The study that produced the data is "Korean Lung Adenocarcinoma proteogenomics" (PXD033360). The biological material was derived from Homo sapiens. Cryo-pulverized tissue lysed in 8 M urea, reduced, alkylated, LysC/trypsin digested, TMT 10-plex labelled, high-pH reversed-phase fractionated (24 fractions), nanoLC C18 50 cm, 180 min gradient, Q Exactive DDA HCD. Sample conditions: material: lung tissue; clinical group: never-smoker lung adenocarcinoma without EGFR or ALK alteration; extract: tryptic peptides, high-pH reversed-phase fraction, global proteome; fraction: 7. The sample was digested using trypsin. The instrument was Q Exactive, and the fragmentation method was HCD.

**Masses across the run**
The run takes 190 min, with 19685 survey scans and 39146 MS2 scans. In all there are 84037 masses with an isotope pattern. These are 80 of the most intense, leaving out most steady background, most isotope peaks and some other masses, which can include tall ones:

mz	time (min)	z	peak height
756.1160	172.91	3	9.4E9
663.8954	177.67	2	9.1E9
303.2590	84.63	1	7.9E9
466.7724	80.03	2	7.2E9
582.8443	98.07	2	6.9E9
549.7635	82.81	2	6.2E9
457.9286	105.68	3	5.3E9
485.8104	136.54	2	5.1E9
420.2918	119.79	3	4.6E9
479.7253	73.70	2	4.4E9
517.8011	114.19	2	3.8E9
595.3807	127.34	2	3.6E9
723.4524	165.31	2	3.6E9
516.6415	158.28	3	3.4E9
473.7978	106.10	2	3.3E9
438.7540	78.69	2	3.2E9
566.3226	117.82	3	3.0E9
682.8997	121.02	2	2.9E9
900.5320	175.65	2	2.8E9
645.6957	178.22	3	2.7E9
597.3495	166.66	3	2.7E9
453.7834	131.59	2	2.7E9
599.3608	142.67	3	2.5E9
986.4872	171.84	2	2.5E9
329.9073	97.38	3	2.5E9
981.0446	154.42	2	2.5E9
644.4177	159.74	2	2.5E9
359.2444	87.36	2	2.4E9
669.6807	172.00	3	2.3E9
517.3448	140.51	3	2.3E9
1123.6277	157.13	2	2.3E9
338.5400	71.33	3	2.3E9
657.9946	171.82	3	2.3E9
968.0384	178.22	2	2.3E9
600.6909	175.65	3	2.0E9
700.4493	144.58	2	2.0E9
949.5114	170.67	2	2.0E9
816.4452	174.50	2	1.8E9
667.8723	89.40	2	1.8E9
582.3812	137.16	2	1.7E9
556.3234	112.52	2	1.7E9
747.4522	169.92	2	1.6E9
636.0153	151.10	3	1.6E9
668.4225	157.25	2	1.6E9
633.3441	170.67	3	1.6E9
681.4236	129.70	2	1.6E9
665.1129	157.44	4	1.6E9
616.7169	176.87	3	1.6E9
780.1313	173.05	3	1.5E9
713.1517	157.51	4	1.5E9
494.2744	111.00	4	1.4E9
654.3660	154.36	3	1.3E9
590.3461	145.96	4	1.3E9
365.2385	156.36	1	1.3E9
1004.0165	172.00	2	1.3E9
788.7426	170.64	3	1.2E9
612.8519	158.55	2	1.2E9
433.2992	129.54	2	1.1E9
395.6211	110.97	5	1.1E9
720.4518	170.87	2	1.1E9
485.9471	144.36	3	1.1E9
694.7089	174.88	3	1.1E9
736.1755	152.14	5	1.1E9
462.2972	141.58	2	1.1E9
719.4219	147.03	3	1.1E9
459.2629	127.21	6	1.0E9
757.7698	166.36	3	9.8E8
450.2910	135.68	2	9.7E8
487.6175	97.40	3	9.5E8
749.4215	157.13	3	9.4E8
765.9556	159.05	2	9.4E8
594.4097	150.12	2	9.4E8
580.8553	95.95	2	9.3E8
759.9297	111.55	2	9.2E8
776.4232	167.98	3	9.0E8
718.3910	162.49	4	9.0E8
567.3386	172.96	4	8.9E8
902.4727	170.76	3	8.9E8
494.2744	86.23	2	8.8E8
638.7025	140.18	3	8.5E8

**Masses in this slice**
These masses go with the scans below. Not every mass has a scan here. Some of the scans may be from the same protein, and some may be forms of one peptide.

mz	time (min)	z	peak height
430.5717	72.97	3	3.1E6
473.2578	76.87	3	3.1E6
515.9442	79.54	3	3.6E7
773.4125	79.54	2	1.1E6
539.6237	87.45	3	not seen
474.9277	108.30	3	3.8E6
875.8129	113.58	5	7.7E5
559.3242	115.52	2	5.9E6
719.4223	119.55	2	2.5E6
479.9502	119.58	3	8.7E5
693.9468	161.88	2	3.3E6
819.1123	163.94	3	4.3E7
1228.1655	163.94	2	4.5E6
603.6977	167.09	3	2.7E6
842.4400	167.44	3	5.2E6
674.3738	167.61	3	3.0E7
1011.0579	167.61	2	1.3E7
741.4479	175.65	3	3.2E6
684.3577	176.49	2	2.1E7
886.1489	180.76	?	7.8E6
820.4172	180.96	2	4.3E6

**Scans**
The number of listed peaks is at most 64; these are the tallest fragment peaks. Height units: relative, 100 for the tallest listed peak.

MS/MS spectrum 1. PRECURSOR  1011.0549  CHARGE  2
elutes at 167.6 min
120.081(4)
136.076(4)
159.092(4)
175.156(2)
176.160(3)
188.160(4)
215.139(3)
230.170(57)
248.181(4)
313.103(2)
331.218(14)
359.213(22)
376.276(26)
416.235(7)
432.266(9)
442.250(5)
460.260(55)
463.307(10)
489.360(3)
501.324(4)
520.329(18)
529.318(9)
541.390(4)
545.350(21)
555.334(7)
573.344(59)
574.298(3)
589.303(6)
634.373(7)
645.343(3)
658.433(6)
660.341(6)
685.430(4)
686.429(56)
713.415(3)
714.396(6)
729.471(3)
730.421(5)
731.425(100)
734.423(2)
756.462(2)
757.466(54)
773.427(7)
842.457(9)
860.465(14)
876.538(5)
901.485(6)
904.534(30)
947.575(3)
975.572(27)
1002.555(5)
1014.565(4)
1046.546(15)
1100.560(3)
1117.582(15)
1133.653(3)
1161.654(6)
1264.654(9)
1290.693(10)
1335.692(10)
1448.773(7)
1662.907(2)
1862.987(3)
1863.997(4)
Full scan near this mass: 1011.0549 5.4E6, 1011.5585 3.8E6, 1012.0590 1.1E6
Identified fragments:
376.276: y1
463.307: y2
520.329: y3
634.373: y4
731.425: y5
860.465: y6
1046.546: y7
1117.582: y8
1264.654: y9
1335.692: y10
1448.773: y11
1662.907: y13
359.213: b1
460.260: b2
573.344: b3
686.429: b4
757.466: b5
904.534: b6
975.572: b7
1161.654: b8
1290.693: b9
713.415: y5-H2O
714.396: y5-NH3
842.457: y6-H2O
1100.560: y8-NH3
442.250: b2-H2O
555.334: b3-H2O
331.218: a1
432.266: a2
545.350: a3
658.433: a4
729.471: a5
876.538: a6
947.575: a7
1133.653: a8
1002.555: parent-NH3++
215.139: internal-TI
120.081: imm. F
159.092: imm. W
230.170: whole tag
Sequence: (+229.16)-ETIIAFAWEPNGSK(+229.16) (99%)

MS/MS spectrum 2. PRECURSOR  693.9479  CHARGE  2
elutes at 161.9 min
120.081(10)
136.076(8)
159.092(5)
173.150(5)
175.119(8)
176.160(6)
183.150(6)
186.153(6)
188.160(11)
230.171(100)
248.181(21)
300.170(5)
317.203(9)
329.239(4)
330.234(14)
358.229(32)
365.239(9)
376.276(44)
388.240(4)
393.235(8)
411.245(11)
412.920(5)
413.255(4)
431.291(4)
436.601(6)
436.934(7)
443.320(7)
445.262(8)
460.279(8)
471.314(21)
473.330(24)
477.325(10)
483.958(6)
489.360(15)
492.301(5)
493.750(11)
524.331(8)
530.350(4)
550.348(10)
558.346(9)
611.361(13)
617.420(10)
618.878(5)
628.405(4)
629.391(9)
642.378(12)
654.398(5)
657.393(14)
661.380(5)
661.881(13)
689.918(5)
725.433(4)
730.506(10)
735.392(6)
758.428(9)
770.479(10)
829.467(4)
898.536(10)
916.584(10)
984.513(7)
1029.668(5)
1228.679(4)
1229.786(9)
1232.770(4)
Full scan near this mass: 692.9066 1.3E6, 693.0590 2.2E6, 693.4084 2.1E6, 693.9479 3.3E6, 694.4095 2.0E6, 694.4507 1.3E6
Identified fragments:
376.276: y1
489.360: y2
617.420: y3
730.506: y4
916.584: y5
1029.668: y6
358.229: b1
471.314: b2
657.393: b3
770.479: b4
898.536: b5
330.234: a1
443.320: a2
413.255: internal-LWL
159.092: imm. W
230.171: whole tag
Sequence: (+229.16)-QLWLQLK(+229.16) (99%)

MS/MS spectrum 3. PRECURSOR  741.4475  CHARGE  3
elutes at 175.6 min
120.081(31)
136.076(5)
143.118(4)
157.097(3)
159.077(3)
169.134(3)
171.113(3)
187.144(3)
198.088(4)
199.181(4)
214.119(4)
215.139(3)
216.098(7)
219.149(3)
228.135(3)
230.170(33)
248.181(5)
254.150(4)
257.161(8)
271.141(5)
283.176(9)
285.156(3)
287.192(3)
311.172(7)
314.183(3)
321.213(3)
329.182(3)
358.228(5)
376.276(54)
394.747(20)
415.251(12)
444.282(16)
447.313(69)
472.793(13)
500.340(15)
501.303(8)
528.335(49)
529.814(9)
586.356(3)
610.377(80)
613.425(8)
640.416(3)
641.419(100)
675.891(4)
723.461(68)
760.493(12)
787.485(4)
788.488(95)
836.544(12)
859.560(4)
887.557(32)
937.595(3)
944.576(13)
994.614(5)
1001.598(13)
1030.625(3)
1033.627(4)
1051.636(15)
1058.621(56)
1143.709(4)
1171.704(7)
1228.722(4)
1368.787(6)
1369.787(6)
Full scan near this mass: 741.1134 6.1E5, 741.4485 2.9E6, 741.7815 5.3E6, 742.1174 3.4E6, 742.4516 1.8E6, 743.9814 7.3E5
Identified fragments:
376.276: y1
447.313: y2
610.377: y3
723.461: y4
836.544: y5
937.595: y6
994.614: y7
1051.636: y8
287.192: b1
358.228: b2
415.251: b3
528.335: b4
641.419: b5
788.488: b6
887.557: b7
944.576: b8
1001.598: b9
1058.621: b10
1171.704: b11
1228.722: b12
1033.627: y8-H2O
1368.787: b14-H2O
500.340: a4
613.425: a5
760.493: a6
859.560: a7
1030.625: a10
1143.709: a11
143.118: internal-GL-CO
157.097: internal-VG
159.077: internal-GT
171.113: internal-GL
187.144: internal-TI-CO
198.088: internal-GGT-H2O
214.119: internal-VGG
215.139: internal-TI
216.098: internal-GGT
228.135: internal-GGI
271.141: internal-VGGG
285.156: internal-GGGI
329.182: internal-IGGT
120.081: imm. F
136.076: imm. Y
230.170: whole tag
1369.787: b14-H2O iso1
Sequence: (+229.16)-GAGLLFVGGGIGGTILYAK(+229.16) (99%)

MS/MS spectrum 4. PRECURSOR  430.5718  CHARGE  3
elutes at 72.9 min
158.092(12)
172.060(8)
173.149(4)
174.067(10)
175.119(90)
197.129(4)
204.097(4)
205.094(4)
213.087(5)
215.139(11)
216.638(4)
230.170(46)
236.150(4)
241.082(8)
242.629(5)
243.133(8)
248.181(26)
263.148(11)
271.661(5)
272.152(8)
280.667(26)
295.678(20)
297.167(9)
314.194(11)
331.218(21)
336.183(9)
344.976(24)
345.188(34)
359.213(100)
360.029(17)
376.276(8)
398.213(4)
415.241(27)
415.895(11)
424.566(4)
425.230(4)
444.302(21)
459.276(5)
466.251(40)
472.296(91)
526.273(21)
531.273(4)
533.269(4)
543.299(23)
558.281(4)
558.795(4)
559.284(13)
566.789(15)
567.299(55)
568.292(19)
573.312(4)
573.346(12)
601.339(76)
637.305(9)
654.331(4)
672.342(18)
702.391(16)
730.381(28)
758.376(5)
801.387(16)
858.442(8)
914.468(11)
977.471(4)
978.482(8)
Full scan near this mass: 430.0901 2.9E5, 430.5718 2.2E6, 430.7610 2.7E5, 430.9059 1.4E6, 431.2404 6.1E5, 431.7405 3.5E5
Identified fragments:
175.119: y1
331.218: y2
216.638: y3++
280.667: y4++
345.188: y5++
466.251: y7++
359.213: b1
472.296: b2
601.339: b3
730.381: b4
858.442: b5
158.092: y1-NH3
314.194: y2-NH3
415.241: y3-NH3
543.299: y4-NH3
271.661: y4-H2O++
272.152: y4-NH3++
672.342: y5-NH3
336.183: y5-H2O++
801.387: y6-NH3
914.468: y7-NH3
444.302: a2
573.346: a3
702.391: a4
424.566: parent-H2O+++
215.139: internal-LE-CO
243.133: internal-LE
230.170: whole tag
Sequence: (+229.16)-ELEEQTRR (99%)

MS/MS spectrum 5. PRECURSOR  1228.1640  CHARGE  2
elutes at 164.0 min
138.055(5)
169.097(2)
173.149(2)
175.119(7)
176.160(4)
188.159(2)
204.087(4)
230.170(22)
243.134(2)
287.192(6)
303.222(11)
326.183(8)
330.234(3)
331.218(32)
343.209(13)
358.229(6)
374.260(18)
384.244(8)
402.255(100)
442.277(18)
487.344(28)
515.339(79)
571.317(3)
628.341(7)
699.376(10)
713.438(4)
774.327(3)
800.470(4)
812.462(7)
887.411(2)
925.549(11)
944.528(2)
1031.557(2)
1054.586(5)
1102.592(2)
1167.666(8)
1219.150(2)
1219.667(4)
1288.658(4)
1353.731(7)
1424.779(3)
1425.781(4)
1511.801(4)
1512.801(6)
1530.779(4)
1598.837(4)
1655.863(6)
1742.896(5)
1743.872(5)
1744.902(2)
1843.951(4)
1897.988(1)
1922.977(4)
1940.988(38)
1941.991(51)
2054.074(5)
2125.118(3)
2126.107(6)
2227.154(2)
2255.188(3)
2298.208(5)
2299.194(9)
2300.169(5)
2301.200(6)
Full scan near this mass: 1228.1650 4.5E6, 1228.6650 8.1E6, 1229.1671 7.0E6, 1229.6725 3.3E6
Identified fragments:
175.119: y1
343.209: y3
442.277: y4
571.317: y5
628.341: y6
699.376: y7
812.462: y8
925.549: y9
1054.586: y10
1167.666: y11
1353.731: y13
1424.779: y14
1511.801: y15
1598.837: y16
1655.863: y17
1742.896: y18
1843.951: y19
1940.988: y20
2054.074: y21
2125.118: y22
331.218: b1
402.255: b2
515.339: b3
713.438: b5
800.470: b6
944.528: b8
1031.557: b9
1102.592: b10
1288.658: b12
1530.779: b14
326.183: y3-NH3
1922.977: y20-H2O
384.244: b2-H2O
303.222: a1
374.260: a2
487.344: a3
1219.150: parent-H2O++
169.097: internal-PA
243.134: internal-EL
230.170: whole tag
1425.781: y14 iso1
1512.801: y15 iso1
1941.991: y20 iso1
2126.107: y22 iso1
Sequence: (+229.16)-TALPTSGSSAGELELLAGEVPAR (99%)

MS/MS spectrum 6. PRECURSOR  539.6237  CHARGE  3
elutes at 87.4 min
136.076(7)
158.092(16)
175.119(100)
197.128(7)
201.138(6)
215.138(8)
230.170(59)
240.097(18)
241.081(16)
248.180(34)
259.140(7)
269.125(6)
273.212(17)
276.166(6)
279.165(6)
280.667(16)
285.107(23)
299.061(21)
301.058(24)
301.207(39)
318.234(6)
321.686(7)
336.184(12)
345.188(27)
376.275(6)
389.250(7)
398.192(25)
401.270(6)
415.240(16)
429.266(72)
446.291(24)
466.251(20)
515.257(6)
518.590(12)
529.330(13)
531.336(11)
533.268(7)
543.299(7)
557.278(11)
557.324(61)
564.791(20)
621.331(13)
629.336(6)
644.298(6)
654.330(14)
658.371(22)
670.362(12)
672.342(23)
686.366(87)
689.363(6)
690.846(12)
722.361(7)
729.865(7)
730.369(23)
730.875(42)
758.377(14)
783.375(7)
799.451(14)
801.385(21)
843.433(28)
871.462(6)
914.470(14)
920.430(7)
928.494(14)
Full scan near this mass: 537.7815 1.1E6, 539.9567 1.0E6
Relative to scan 4, this peptide measures about 327.16 Da heavier. The peaks in common include scan 4's y1, y4++, y5++ and y7++. Shifted by that mass: that scan's b1 to 686.366 (b4 here), b2 to 799.451 (b5 here), b3 to 928.494 (b6 here).
Identified fragments:
175.119: y1
280.667: y4++
689.363: y5
345.188: y5++
466.251: y7++
301.207: b1
429.266: b2
557.324: b3
686.366: b4
799.451: b5
928.494: b6
158.092: y1-NH3
415.240: y3-NH3
543.299: y4-NH3
672.342: y5-NH3
336.184: y5-H2O++
801.385: y6-NH3
914.470: y7-NH3
273.212: a1
401.270: a2
529.330: a3
658.371: a4
515.257: internal-EQTR
230.170: whole tag
Sequence: (+229.16)-AQQELEEQTRR (98%)

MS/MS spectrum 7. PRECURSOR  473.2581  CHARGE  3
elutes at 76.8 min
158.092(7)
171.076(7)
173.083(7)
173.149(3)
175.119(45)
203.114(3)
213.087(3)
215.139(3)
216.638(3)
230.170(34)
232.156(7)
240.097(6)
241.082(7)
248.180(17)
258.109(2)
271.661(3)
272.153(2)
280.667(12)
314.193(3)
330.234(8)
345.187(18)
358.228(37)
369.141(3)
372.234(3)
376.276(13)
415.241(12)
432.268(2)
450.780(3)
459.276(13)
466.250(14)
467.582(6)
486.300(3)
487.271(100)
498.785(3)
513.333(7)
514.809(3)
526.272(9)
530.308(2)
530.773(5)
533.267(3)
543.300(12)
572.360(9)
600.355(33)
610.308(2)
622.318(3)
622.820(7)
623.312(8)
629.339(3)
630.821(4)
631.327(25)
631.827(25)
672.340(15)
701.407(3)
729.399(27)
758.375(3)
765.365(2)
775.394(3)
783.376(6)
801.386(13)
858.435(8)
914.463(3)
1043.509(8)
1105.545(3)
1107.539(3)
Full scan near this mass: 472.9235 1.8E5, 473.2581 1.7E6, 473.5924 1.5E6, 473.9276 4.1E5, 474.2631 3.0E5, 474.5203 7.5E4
Against scan 4, this peptide measures about 128.06 Da heavier. Recurring here: that scan's y1, y3++, y4++, y5++ and y7++. Moved by the same mass: scan 4's b1 to 487.271 (b2 here), b2 to 600.355 (b3 here), b3 to 729.399 (b4 here), b4 to 858.435 (b5 here).
Identified fragments:
175.119: y1
432.268: y3
216.638: y3++
280.667: y4++
345.187: y5++
466.250: y7++
530.773: y8++
358.228: b1
487.271: b2
600.355: b3
729.399: b4
858.435: b5
158.092: y1-NH3
314.193: y2-NH3
415.241: y3-NH3
543.300: y4-NH3
271.661: y4-H2O++
272.153: y4-NH3++
672.340: y5-NH3
801.386: y6-NH3
914.463: y7-NH3
1043.509: y8-NH3
330.234: a1
459.276: a2
572.360: a3
701.407: a4
467.582: parent-NH3+++
240.097: internal-EQ-H2O
258.109: internal-EQ
230.170: whole tag
Sequence: (+229.16)-QELEEQTRR (99%)

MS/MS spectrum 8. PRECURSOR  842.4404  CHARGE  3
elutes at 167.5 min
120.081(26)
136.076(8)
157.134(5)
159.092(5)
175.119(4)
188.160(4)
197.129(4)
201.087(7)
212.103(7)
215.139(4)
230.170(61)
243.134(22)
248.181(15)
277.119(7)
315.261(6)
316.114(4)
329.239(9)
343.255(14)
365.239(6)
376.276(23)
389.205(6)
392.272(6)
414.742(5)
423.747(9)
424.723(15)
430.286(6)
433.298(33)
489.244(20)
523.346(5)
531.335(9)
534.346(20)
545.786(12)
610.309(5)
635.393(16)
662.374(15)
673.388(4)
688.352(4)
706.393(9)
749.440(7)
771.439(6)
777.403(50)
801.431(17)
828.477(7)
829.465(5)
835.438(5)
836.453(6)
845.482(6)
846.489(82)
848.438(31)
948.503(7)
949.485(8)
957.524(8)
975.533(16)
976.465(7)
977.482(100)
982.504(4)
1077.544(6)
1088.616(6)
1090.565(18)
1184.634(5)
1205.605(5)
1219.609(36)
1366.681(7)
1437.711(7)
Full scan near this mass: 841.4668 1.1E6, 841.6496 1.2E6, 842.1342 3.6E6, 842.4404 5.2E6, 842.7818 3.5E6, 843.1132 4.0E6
Identified fragments:
376.276: y1
433.298: y2
534.346: y3
635.393: y4
749.440: y5
846.489: y6
423.747: y6++
975.533: y7
1088.616: y8
329.239: b1
430.286: b2
531.335: b3
662.374: b4
777.403: b5
848.438: b6
977.482: b7
1090.565: b8
1219.609: b9
1366.681: b10
1437.711: b11
828.477: y6-H2O
829.465: y6-NH3
414.742: y6-H2O++
957.524: y7-H2O
949.485: a7
201.087: internal-AE
212.103: internal-PN
215.139: internal-EL-CO
243.134: internal-EL
277.119: internal-EF
316.114: internal-DAE
120.081: imm. F
230.170: whole tag
Sequence: (+229.16)-VTTMDAELEFAIQ(+0.98)PNTTGK(+229.16) (90%)

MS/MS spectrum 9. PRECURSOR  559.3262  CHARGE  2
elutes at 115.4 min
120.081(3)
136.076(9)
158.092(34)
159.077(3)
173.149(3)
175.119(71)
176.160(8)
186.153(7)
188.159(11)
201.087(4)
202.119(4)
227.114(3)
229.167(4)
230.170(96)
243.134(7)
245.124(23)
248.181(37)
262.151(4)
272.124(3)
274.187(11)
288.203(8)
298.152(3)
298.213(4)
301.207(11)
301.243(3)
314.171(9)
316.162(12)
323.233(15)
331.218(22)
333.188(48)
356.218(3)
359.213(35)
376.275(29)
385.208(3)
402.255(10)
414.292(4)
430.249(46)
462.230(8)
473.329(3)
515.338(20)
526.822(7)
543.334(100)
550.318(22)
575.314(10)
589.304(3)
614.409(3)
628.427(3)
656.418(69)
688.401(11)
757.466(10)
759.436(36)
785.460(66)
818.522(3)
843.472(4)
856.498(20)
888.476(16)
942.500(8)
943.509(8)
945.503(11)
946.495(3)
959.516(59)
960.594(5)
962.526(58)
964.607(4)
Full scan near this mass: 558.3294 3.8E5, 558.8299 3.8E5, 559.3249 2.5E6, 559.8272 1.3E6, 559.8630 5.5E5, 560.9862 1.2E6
Identified fragments:
175.119: y1
262.151: y2
333.188: y3
462.230: y4
575.314: y5
688.401: y6
759.436: y7
359.213: b1
430.249: b2
543.334: b3
656.418: b4
785.460: b5
856.498: b6
158.092: y1-NH3
245.124: y2-NH3
316.162: y3-NH3
331.218: a1
402.255: a2
515.338: a3
628.427: a4
757.466: a5
550.318: parent-H2O++
159.077: internal-AS
201.087: internal-Q(+0.98)A
243.134: internal-LQ(+0.98)
298.213: internal-ALL
314.171: internal-LQ(+0.98)A
356.218: internal-LLQ(+0.98)
230.170: whole tag
Sequence: (+229.16)-EALLQ(+0.98)ASR (99%)

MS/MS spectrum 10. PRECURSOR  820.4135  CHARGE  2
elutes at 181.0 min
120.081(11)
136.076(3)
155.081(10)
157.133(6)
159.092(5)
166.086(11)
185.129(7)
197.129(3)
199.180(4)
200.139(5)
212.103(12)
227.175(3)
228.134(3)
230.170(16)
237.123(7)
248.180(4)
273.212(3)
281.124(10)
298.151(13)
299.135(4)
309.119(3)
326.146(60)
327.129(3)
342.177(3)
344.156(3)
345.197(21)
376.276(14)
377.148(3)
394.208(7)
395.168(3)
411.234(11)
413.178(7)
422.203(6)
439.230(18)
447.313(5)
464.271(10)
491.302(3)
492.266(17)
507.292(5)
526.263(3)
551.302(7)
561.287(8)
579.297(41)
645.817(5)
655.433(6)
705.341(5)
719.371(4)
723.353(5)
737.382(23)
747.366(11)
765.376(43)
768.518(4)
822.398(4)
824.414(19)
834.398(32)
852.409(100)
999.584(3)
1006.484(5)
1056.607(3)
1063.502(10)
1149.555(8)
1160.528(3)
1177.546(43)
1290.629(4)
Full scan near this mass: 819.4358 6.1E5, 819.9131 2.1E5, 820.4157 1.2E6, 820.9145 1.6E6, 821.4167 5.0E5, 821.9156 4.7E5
Identified fragments:
166.086: y1
237.123: y2
345.197: b1
492.266: b2
579.297: b3
765.376: b4
852.409: b5
1006.484: b7
1063.502: b8
1177.546: b9
1290.629: b10
561.287: b3-H2O
747.366: b4-H2O
834.398: b5-H2O
1160.528: b9-NH3
464.271: a2
551.302: a3
737.382: a4
824.414: a5
1149.555: a9
155.081: internal-PG
157.133: internal-IA-CO
185.129: internal-IA
199.180: internal-II-CO
200.139: internal-NI-CO
212.103: internal-PGG
227.175: internal-II
228.134: internal-NI
299.135: internal-SPGG
326.146: internal-PGGN
342.177: internal-GGNI
439.230: internal-PGGNI
120.081: imm. F
159.092: imm. W
230.170: whole tag
Sequence: (+229.16)-DFSWSPGGNIIAF (90%)

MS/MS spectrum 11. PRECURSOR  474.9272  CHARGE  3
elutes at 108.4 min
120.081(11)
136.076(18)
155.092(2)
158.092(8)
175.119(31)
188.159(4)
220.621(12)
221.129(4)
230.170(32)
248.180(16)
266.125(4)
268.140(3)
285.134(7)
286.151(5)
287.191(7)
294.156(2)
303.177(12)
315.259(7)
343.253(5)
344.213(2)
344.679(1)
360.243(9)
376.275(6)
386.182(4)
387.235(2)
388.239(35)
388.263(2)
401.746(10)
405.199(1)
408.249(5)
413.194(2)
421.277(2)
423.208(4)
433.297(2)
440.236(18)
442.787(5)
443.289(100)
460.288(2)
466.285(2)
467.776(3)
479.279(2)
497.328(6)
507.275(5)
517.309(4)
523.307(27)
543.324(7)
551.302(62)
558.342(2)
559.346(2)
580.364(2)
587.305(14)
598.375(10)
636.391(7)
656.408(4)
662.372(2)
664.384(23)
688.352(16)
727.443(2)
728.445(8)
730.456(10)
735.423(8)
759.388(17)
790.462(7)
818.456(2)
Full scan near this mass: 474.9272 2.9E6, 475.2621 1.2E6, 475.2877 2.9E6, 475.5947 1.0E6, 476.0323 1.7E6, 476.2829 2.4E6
Identified fragments:
175.119: y1
303.177: y2
440.236: y3
220.621: y3++
587.305: y4
294.156: y4++
688.352: y5
344.679: y5++
759.388: y6
287.191: b1
388.239: b2
551.302: b3
664.384: b4
735.423: b5
158.092: y1-NH3
286.151: y2-NH3
423.208: y3-NH3
818.456: b6-H2O
360.243: a2
523.307: a3
636.391: a4
266.125: internal-HQ
285.134: internal-FH
386.182: internal-TFH
413.194: internal-FHQ
120.081: imm. F
136.076: imm. Y
230.170: whole tag
Sequence: (+229.16)-GTYLATFHQR (99%)

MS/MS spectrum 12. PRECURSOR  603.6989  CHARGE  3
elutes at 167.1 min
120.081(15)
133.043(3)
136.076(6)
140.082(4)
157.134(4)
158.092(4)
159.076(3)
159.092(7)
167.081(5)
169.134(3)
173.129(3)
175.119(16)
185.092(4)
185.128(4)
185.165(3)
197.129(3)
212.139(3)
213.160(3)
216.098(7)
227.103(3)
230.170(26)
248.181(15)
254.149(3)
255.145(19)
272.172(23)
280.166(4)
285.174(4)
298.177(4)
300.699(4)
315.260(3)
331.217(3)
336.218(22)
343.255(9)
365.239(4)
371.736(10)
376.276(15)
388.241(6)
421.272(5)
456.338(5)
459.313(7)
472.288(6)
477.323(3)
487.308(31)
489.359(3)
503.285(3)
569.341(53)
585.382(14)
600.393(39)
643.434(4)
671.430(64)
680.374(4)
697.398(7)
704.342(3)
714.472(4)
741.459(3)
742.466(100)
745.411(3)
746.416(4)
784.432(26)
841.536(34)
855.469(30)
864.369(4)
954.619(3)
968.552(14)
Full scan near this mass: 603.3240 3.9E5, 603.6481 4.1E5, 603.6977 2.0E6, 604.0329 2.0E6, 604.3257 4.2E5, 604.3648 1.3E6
Identified fragments:
175.119: y1
272.172: y2
472.288: y4
569.341: y5
285.174: y5++
697.398: y6
784.432: y7
855.469: y8
968.552: y9
331.217: b1
388.241: b2
487.308: b3
600.393: b4
671.430: b5
742.466: b6
841.536: b7
954.619: b8
158.092: y1-NH3
255.145: y2-NH3
680.374: y6-NH3
459.313: a3
643.434: a5
714.472: a6
157.134: internal-LA-CO
159.076: internal-AS
167.081: internal-PS-H2O
185.092: internal-PS
185.128: internal-LA
185.165: internal-VL-CO
213.160: internal-VL
216.098: internal-SQ
280.166: internal-PSI-H2O
298.177: internal-PSI
230.170: whole tag
Sequence: (+229.16)-TGVLAAVLASQPSIPR (99%)

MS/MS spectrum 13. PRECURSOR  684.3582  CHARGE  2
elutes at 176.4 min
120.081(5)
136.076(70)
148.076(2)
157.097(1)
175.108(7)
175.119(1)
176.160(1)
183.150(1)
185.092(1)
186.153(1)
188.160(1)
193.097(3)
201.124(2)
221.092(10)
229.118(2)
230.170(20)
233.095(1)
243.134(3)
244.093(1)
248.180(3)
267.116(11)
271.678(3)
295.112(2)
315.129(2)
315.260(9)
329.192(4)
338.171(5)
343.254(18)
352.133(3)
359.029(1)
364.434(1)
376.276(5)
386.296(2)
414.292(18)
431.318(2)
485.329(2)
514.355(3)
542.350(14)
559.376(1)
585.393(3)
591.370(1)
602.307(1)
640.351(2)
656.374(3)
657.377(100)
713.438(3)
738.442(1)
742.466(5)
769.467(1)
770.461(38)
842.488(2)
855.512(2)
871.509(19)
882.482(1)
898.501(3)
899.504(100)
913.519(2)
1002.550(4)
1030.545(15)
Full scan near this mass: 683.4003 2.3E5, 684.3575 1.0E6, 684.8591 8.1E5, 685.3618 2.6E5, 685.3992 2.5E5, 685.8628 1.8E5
Identified fragments:
175.108: y2
338.171: y3
343.254: b1
414.292: b2
542.350: b3
657.377: b4
770.461: b5
899.504: b6
1030.545: b7
157.097: y2-H2O
640.351: b4-NH3
882.482: b6-NH3
315.260: a1
386.296: a2
514.355: a3
742.466: a5
871.509: a6
1002.550: a7
193.097: internal-YG-CO
201.124: internal-DL-CO
221.092: internal-YG
229.118: internal-DL
243.134: internal-LE
244.093: internal-QD
267.116: internal-MY-CO
295.112: internal-MY
315.129: internal-AQD
352.133: internal-MYG
136.076: imm. Y
230.170: whole tag
Sequence: (+229.16)-IAQDLEMYGV (99%)

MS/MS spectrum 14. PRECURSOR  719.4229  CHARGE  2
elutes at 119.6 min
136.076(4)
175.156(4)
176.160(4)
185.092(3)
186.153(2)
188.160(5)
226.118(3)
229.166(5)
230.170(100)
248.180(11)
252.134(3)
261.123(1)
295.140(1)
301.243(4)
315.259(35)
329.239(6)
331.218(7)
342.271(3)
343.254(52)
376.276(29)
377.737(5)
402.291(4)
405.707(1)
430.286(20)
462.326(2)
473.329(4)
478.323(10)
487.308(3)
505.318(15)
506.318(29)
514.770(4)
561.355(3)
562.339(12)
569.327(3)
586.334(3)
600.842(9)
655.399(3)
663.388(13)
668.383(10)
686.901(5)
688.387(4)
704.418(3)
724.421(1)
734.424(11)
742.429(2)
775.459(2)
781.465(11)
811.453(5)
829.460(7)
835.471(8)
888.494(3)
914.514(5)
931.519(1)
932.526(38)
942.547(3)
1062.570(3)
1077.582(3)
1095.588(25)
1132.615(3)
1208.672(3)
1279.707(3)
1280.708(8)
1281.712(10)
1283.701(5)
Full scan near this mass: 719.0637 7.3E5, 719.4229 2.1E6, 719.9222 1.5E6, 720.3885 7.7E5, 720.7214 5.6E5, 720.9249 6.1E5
Identified fragments:
376.276: y1
505.318: y2
562.339: y3
663.388: y4
734.424: y5
835.471: y6
932.526: y7
1095.588: y8
343.254: b1
506.318: b2
704.418: b4
775.459: b5
1062.570: b8
487.308: y2-H2O
914.514: y7-H2O
1077.582: y8-H2O
315.259: a1
478.323: a2
261.123: internal-YP
136.076: imm. Y
230.170: whole tag
Sequence: (+229.16)-IYPTATGEK(+229.16) (99%)

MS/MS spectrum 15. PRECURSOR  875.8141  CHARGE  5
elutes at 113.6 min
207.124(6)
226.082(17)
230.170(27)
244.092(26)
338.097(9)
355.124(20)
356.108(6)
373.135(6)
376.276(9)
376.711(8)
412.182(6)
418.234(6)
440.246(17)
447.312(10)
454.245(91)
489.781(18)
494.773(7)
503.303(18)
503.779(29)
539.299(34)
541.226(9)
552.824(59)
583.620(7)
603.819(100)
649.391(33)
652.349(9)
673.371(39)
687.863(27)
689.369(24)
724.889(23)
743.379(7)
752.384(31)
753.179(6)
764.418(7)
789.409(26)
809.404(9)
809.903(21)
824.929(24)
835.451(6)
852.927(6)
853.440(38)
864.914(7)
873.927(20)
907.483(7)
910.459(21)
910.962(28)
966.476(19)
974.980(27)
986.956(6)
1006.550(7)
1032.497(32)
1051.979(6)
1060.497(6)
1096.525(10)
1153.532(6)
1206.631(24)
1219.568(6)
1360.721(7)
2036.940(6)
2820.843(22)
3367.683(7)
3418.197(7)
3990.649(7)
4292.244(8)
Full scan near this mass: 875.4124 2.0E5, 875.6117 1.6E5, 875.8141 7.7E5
Identified fragments:
376.276: y1
447.312: y2
649.391: y4
764.418: y5
835.451: y6
418.234: y6++
552.824: y8++
689.369: y11++
724.889: y12++
789.409: y13++
824.929: y14++
853.440: y15++
910.459: y16++
974.980: y17++
1032.497: y18++
1096.525: y19++
966.476: y17-NH3++
673.371: b5-CH4SO
907.483: b7-CH4SO
1006.550: b8-CH4SO
1206.631: b10-CH4SO
355.124: internal-ENE-H2O
373.135: internal-ENE
412.182: internal-PAEN
541.226: internal-PAENE
230.170: whole tag
910.962: y16++ iso1
Sequence: (+229.16)-TAM(+15.99)STPHVAEPAENEQDEQDENGAEASADLRADAMAK(+229.16) isolated at M+1 (70%); (+229.16)-TAMSTP(+15.99)HVAEPAENEQDEQDENGAEASADLRADAMAK(+229.16) isolated at M+1 (5%); (+229.16)-TAMSTPHVAEP(+15.99)AENEQDEQDENGAEASADLRADAMAK(+229.16) isolated at M+1 (5%)

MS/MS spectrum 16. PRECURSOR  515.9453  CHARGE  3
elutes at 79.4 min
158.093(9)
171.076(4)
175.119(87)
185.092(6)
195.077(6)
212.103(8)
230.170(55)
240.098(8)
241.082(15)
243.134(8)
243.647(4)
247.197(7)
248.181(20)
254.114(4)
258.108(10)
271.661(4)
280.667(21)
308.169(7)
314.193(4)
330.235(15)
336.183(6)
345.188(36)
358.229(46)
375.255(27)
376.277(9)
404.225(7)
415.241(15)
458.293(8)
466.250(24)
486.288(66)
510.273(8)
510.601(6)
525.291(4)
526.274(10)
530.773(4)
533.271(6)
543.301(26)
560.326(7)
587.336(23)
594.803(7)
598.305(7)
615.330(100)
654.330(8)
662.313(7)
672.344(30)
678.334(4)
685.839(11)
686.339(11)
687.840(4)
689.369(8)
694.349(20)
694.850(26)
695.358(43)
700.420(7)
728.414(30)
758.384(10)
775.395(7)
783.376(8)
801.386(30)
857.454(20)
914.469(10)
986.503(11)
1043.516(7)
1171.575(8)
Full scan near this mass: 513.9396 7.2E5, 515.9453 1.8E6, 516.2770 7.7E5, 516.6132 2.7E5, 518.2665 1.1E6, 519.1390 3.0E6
Relative to scan 6, this peptide measures about 71.04 Da lighter. Shared peaks include that scan's y1, y4++, y5, y5++ and y7++. Shifted by that mass: scan 6's b2 to 358.229 (b1 here), b3 to 486.288 (b2 here), b4 to 615.330 (b3 here), b5 to 728.414 (b4 here), b6 to 857.454 (b5 here).
Identified fragments:
175.119: y1
560.326: y4
280.667: y4++
689.369: y5
345.188: y5++
466.250: y7++
530.773: y8++
594.803: y9++
358.229: b1
486.288: b2
615.330: b3
728.414: b4
857.454: b5
986.503: b6
158.093: y1-NH3
314.193: y2-NH3
415.241: y3-NH3
543.301: y4-NH3
271.661: y4-H2O++
672.344: y5-NH3
336.183: y5-H2O++
801.386: y6-NH3
914.469: y7-NH3
1043.516: y8-NH3
1171.575: y9-NH3
598.305: b3-NH3
330.235: a1
458.293: a2
587.336: a3
700.420: a4
510.273: parent-NH3+++
240.098: internal-QE-H2O
243.134: internal-EL
258.108: internal-QE
230.170: whole tag
Sequence: (+229.16)-QQELEEQTRR (99%)

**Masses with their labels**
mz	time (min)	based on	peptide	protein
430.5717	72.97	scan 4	(+229.16)-ELEEQTRR	MSN
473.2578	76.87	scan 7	(+229.16)-QELEEQTRR	MSN
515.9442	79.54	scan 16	(+229.16)-QQELEEQTRR	MSN
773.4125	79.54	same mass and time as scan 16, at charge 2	(+229.16)-QQELEEQTRR	MSN
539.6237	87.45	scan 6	(+229.16)-AQQELEEQTRR	MSN
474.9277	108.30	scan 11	(+229.16)-GTYLATFHQR	EIF3B
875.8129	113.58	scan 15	(+229.16)-TAM(+15.99)STPHVAEPAENEQDEQDENGAEASADLRADAMAK(+229.16) isolated at M+1 (site uncertain)	MSN
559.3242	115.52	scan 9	(+229.16)-EALLQ(+0.98)ASR	MSN
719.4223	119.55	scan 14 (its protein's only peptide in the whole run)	(+229.16)-IYPTATGEK(+229.16)	PTPN12 (rests on one peptide)
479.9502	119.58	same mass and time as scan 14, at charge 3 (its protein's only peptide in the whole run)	(+229.16)-IYPTATGEK(+229.16)	PTPN12 (rests on one peptide)
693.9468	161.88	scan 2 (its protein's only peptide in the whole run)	(+229.16)-QLWLQLK(+229.16)	CRACR2A (rests on one peptide)
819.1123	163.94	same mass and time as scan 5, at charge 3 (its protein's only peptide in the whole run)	(+229.16)-TALPTSGSSAGELELLAGEVPAR	EPN1 (rests on one peptide)
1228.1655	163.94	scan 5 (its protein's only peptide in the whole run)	(+229.16)-TALPTSGSSAGELELLAGEVPAR	EPN1 (rests on one peptide)
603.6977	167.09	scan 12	(+229.16)-TGVLAAVLASQPSIPR	REPS1
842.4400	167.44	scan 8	(+229.16)-VTTMDAELEFAIQ(+0.98)PNTTGK(+229.16)	MSN (or a close relative)
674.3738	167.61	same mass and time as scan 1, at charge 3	(+229.16)-ETIIAFAWEPNGSK(+229.16)	EIF3B
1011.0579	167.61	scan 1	(+229.16)-ETIIAFAWEPNGSK(+229.16)	EIF3B
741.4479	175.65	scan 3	(+229.16)-GAGLLFVGGGIGGTILYAK(+229.16)	IMMT
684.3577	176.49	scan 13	(+229.16)-IAQDLEMYGV	MSN (or a close relative)
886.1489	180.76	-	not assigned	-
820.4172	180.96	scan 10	(+229.16)-DFSWSPGGNIIAF	EIF3B

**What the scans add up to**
- Scans 1, 10 and 11: 3 peptides of Eukaryotic translation initiation factor 3 subunit B (EIF3B, P55884). These scans cover residues 346-355, 469-481 and 563-576 of its 814 residues.
- Scans 4, 6, 7, 8, 9, 13, 15 and 16: 8 peptides of Moesin (MSN, P26038). These scans cover residues 9-27, 194-203, 361-371, 401-408 and 465-501 of its 577 residues. 2 of the peptides could also come from a close relative.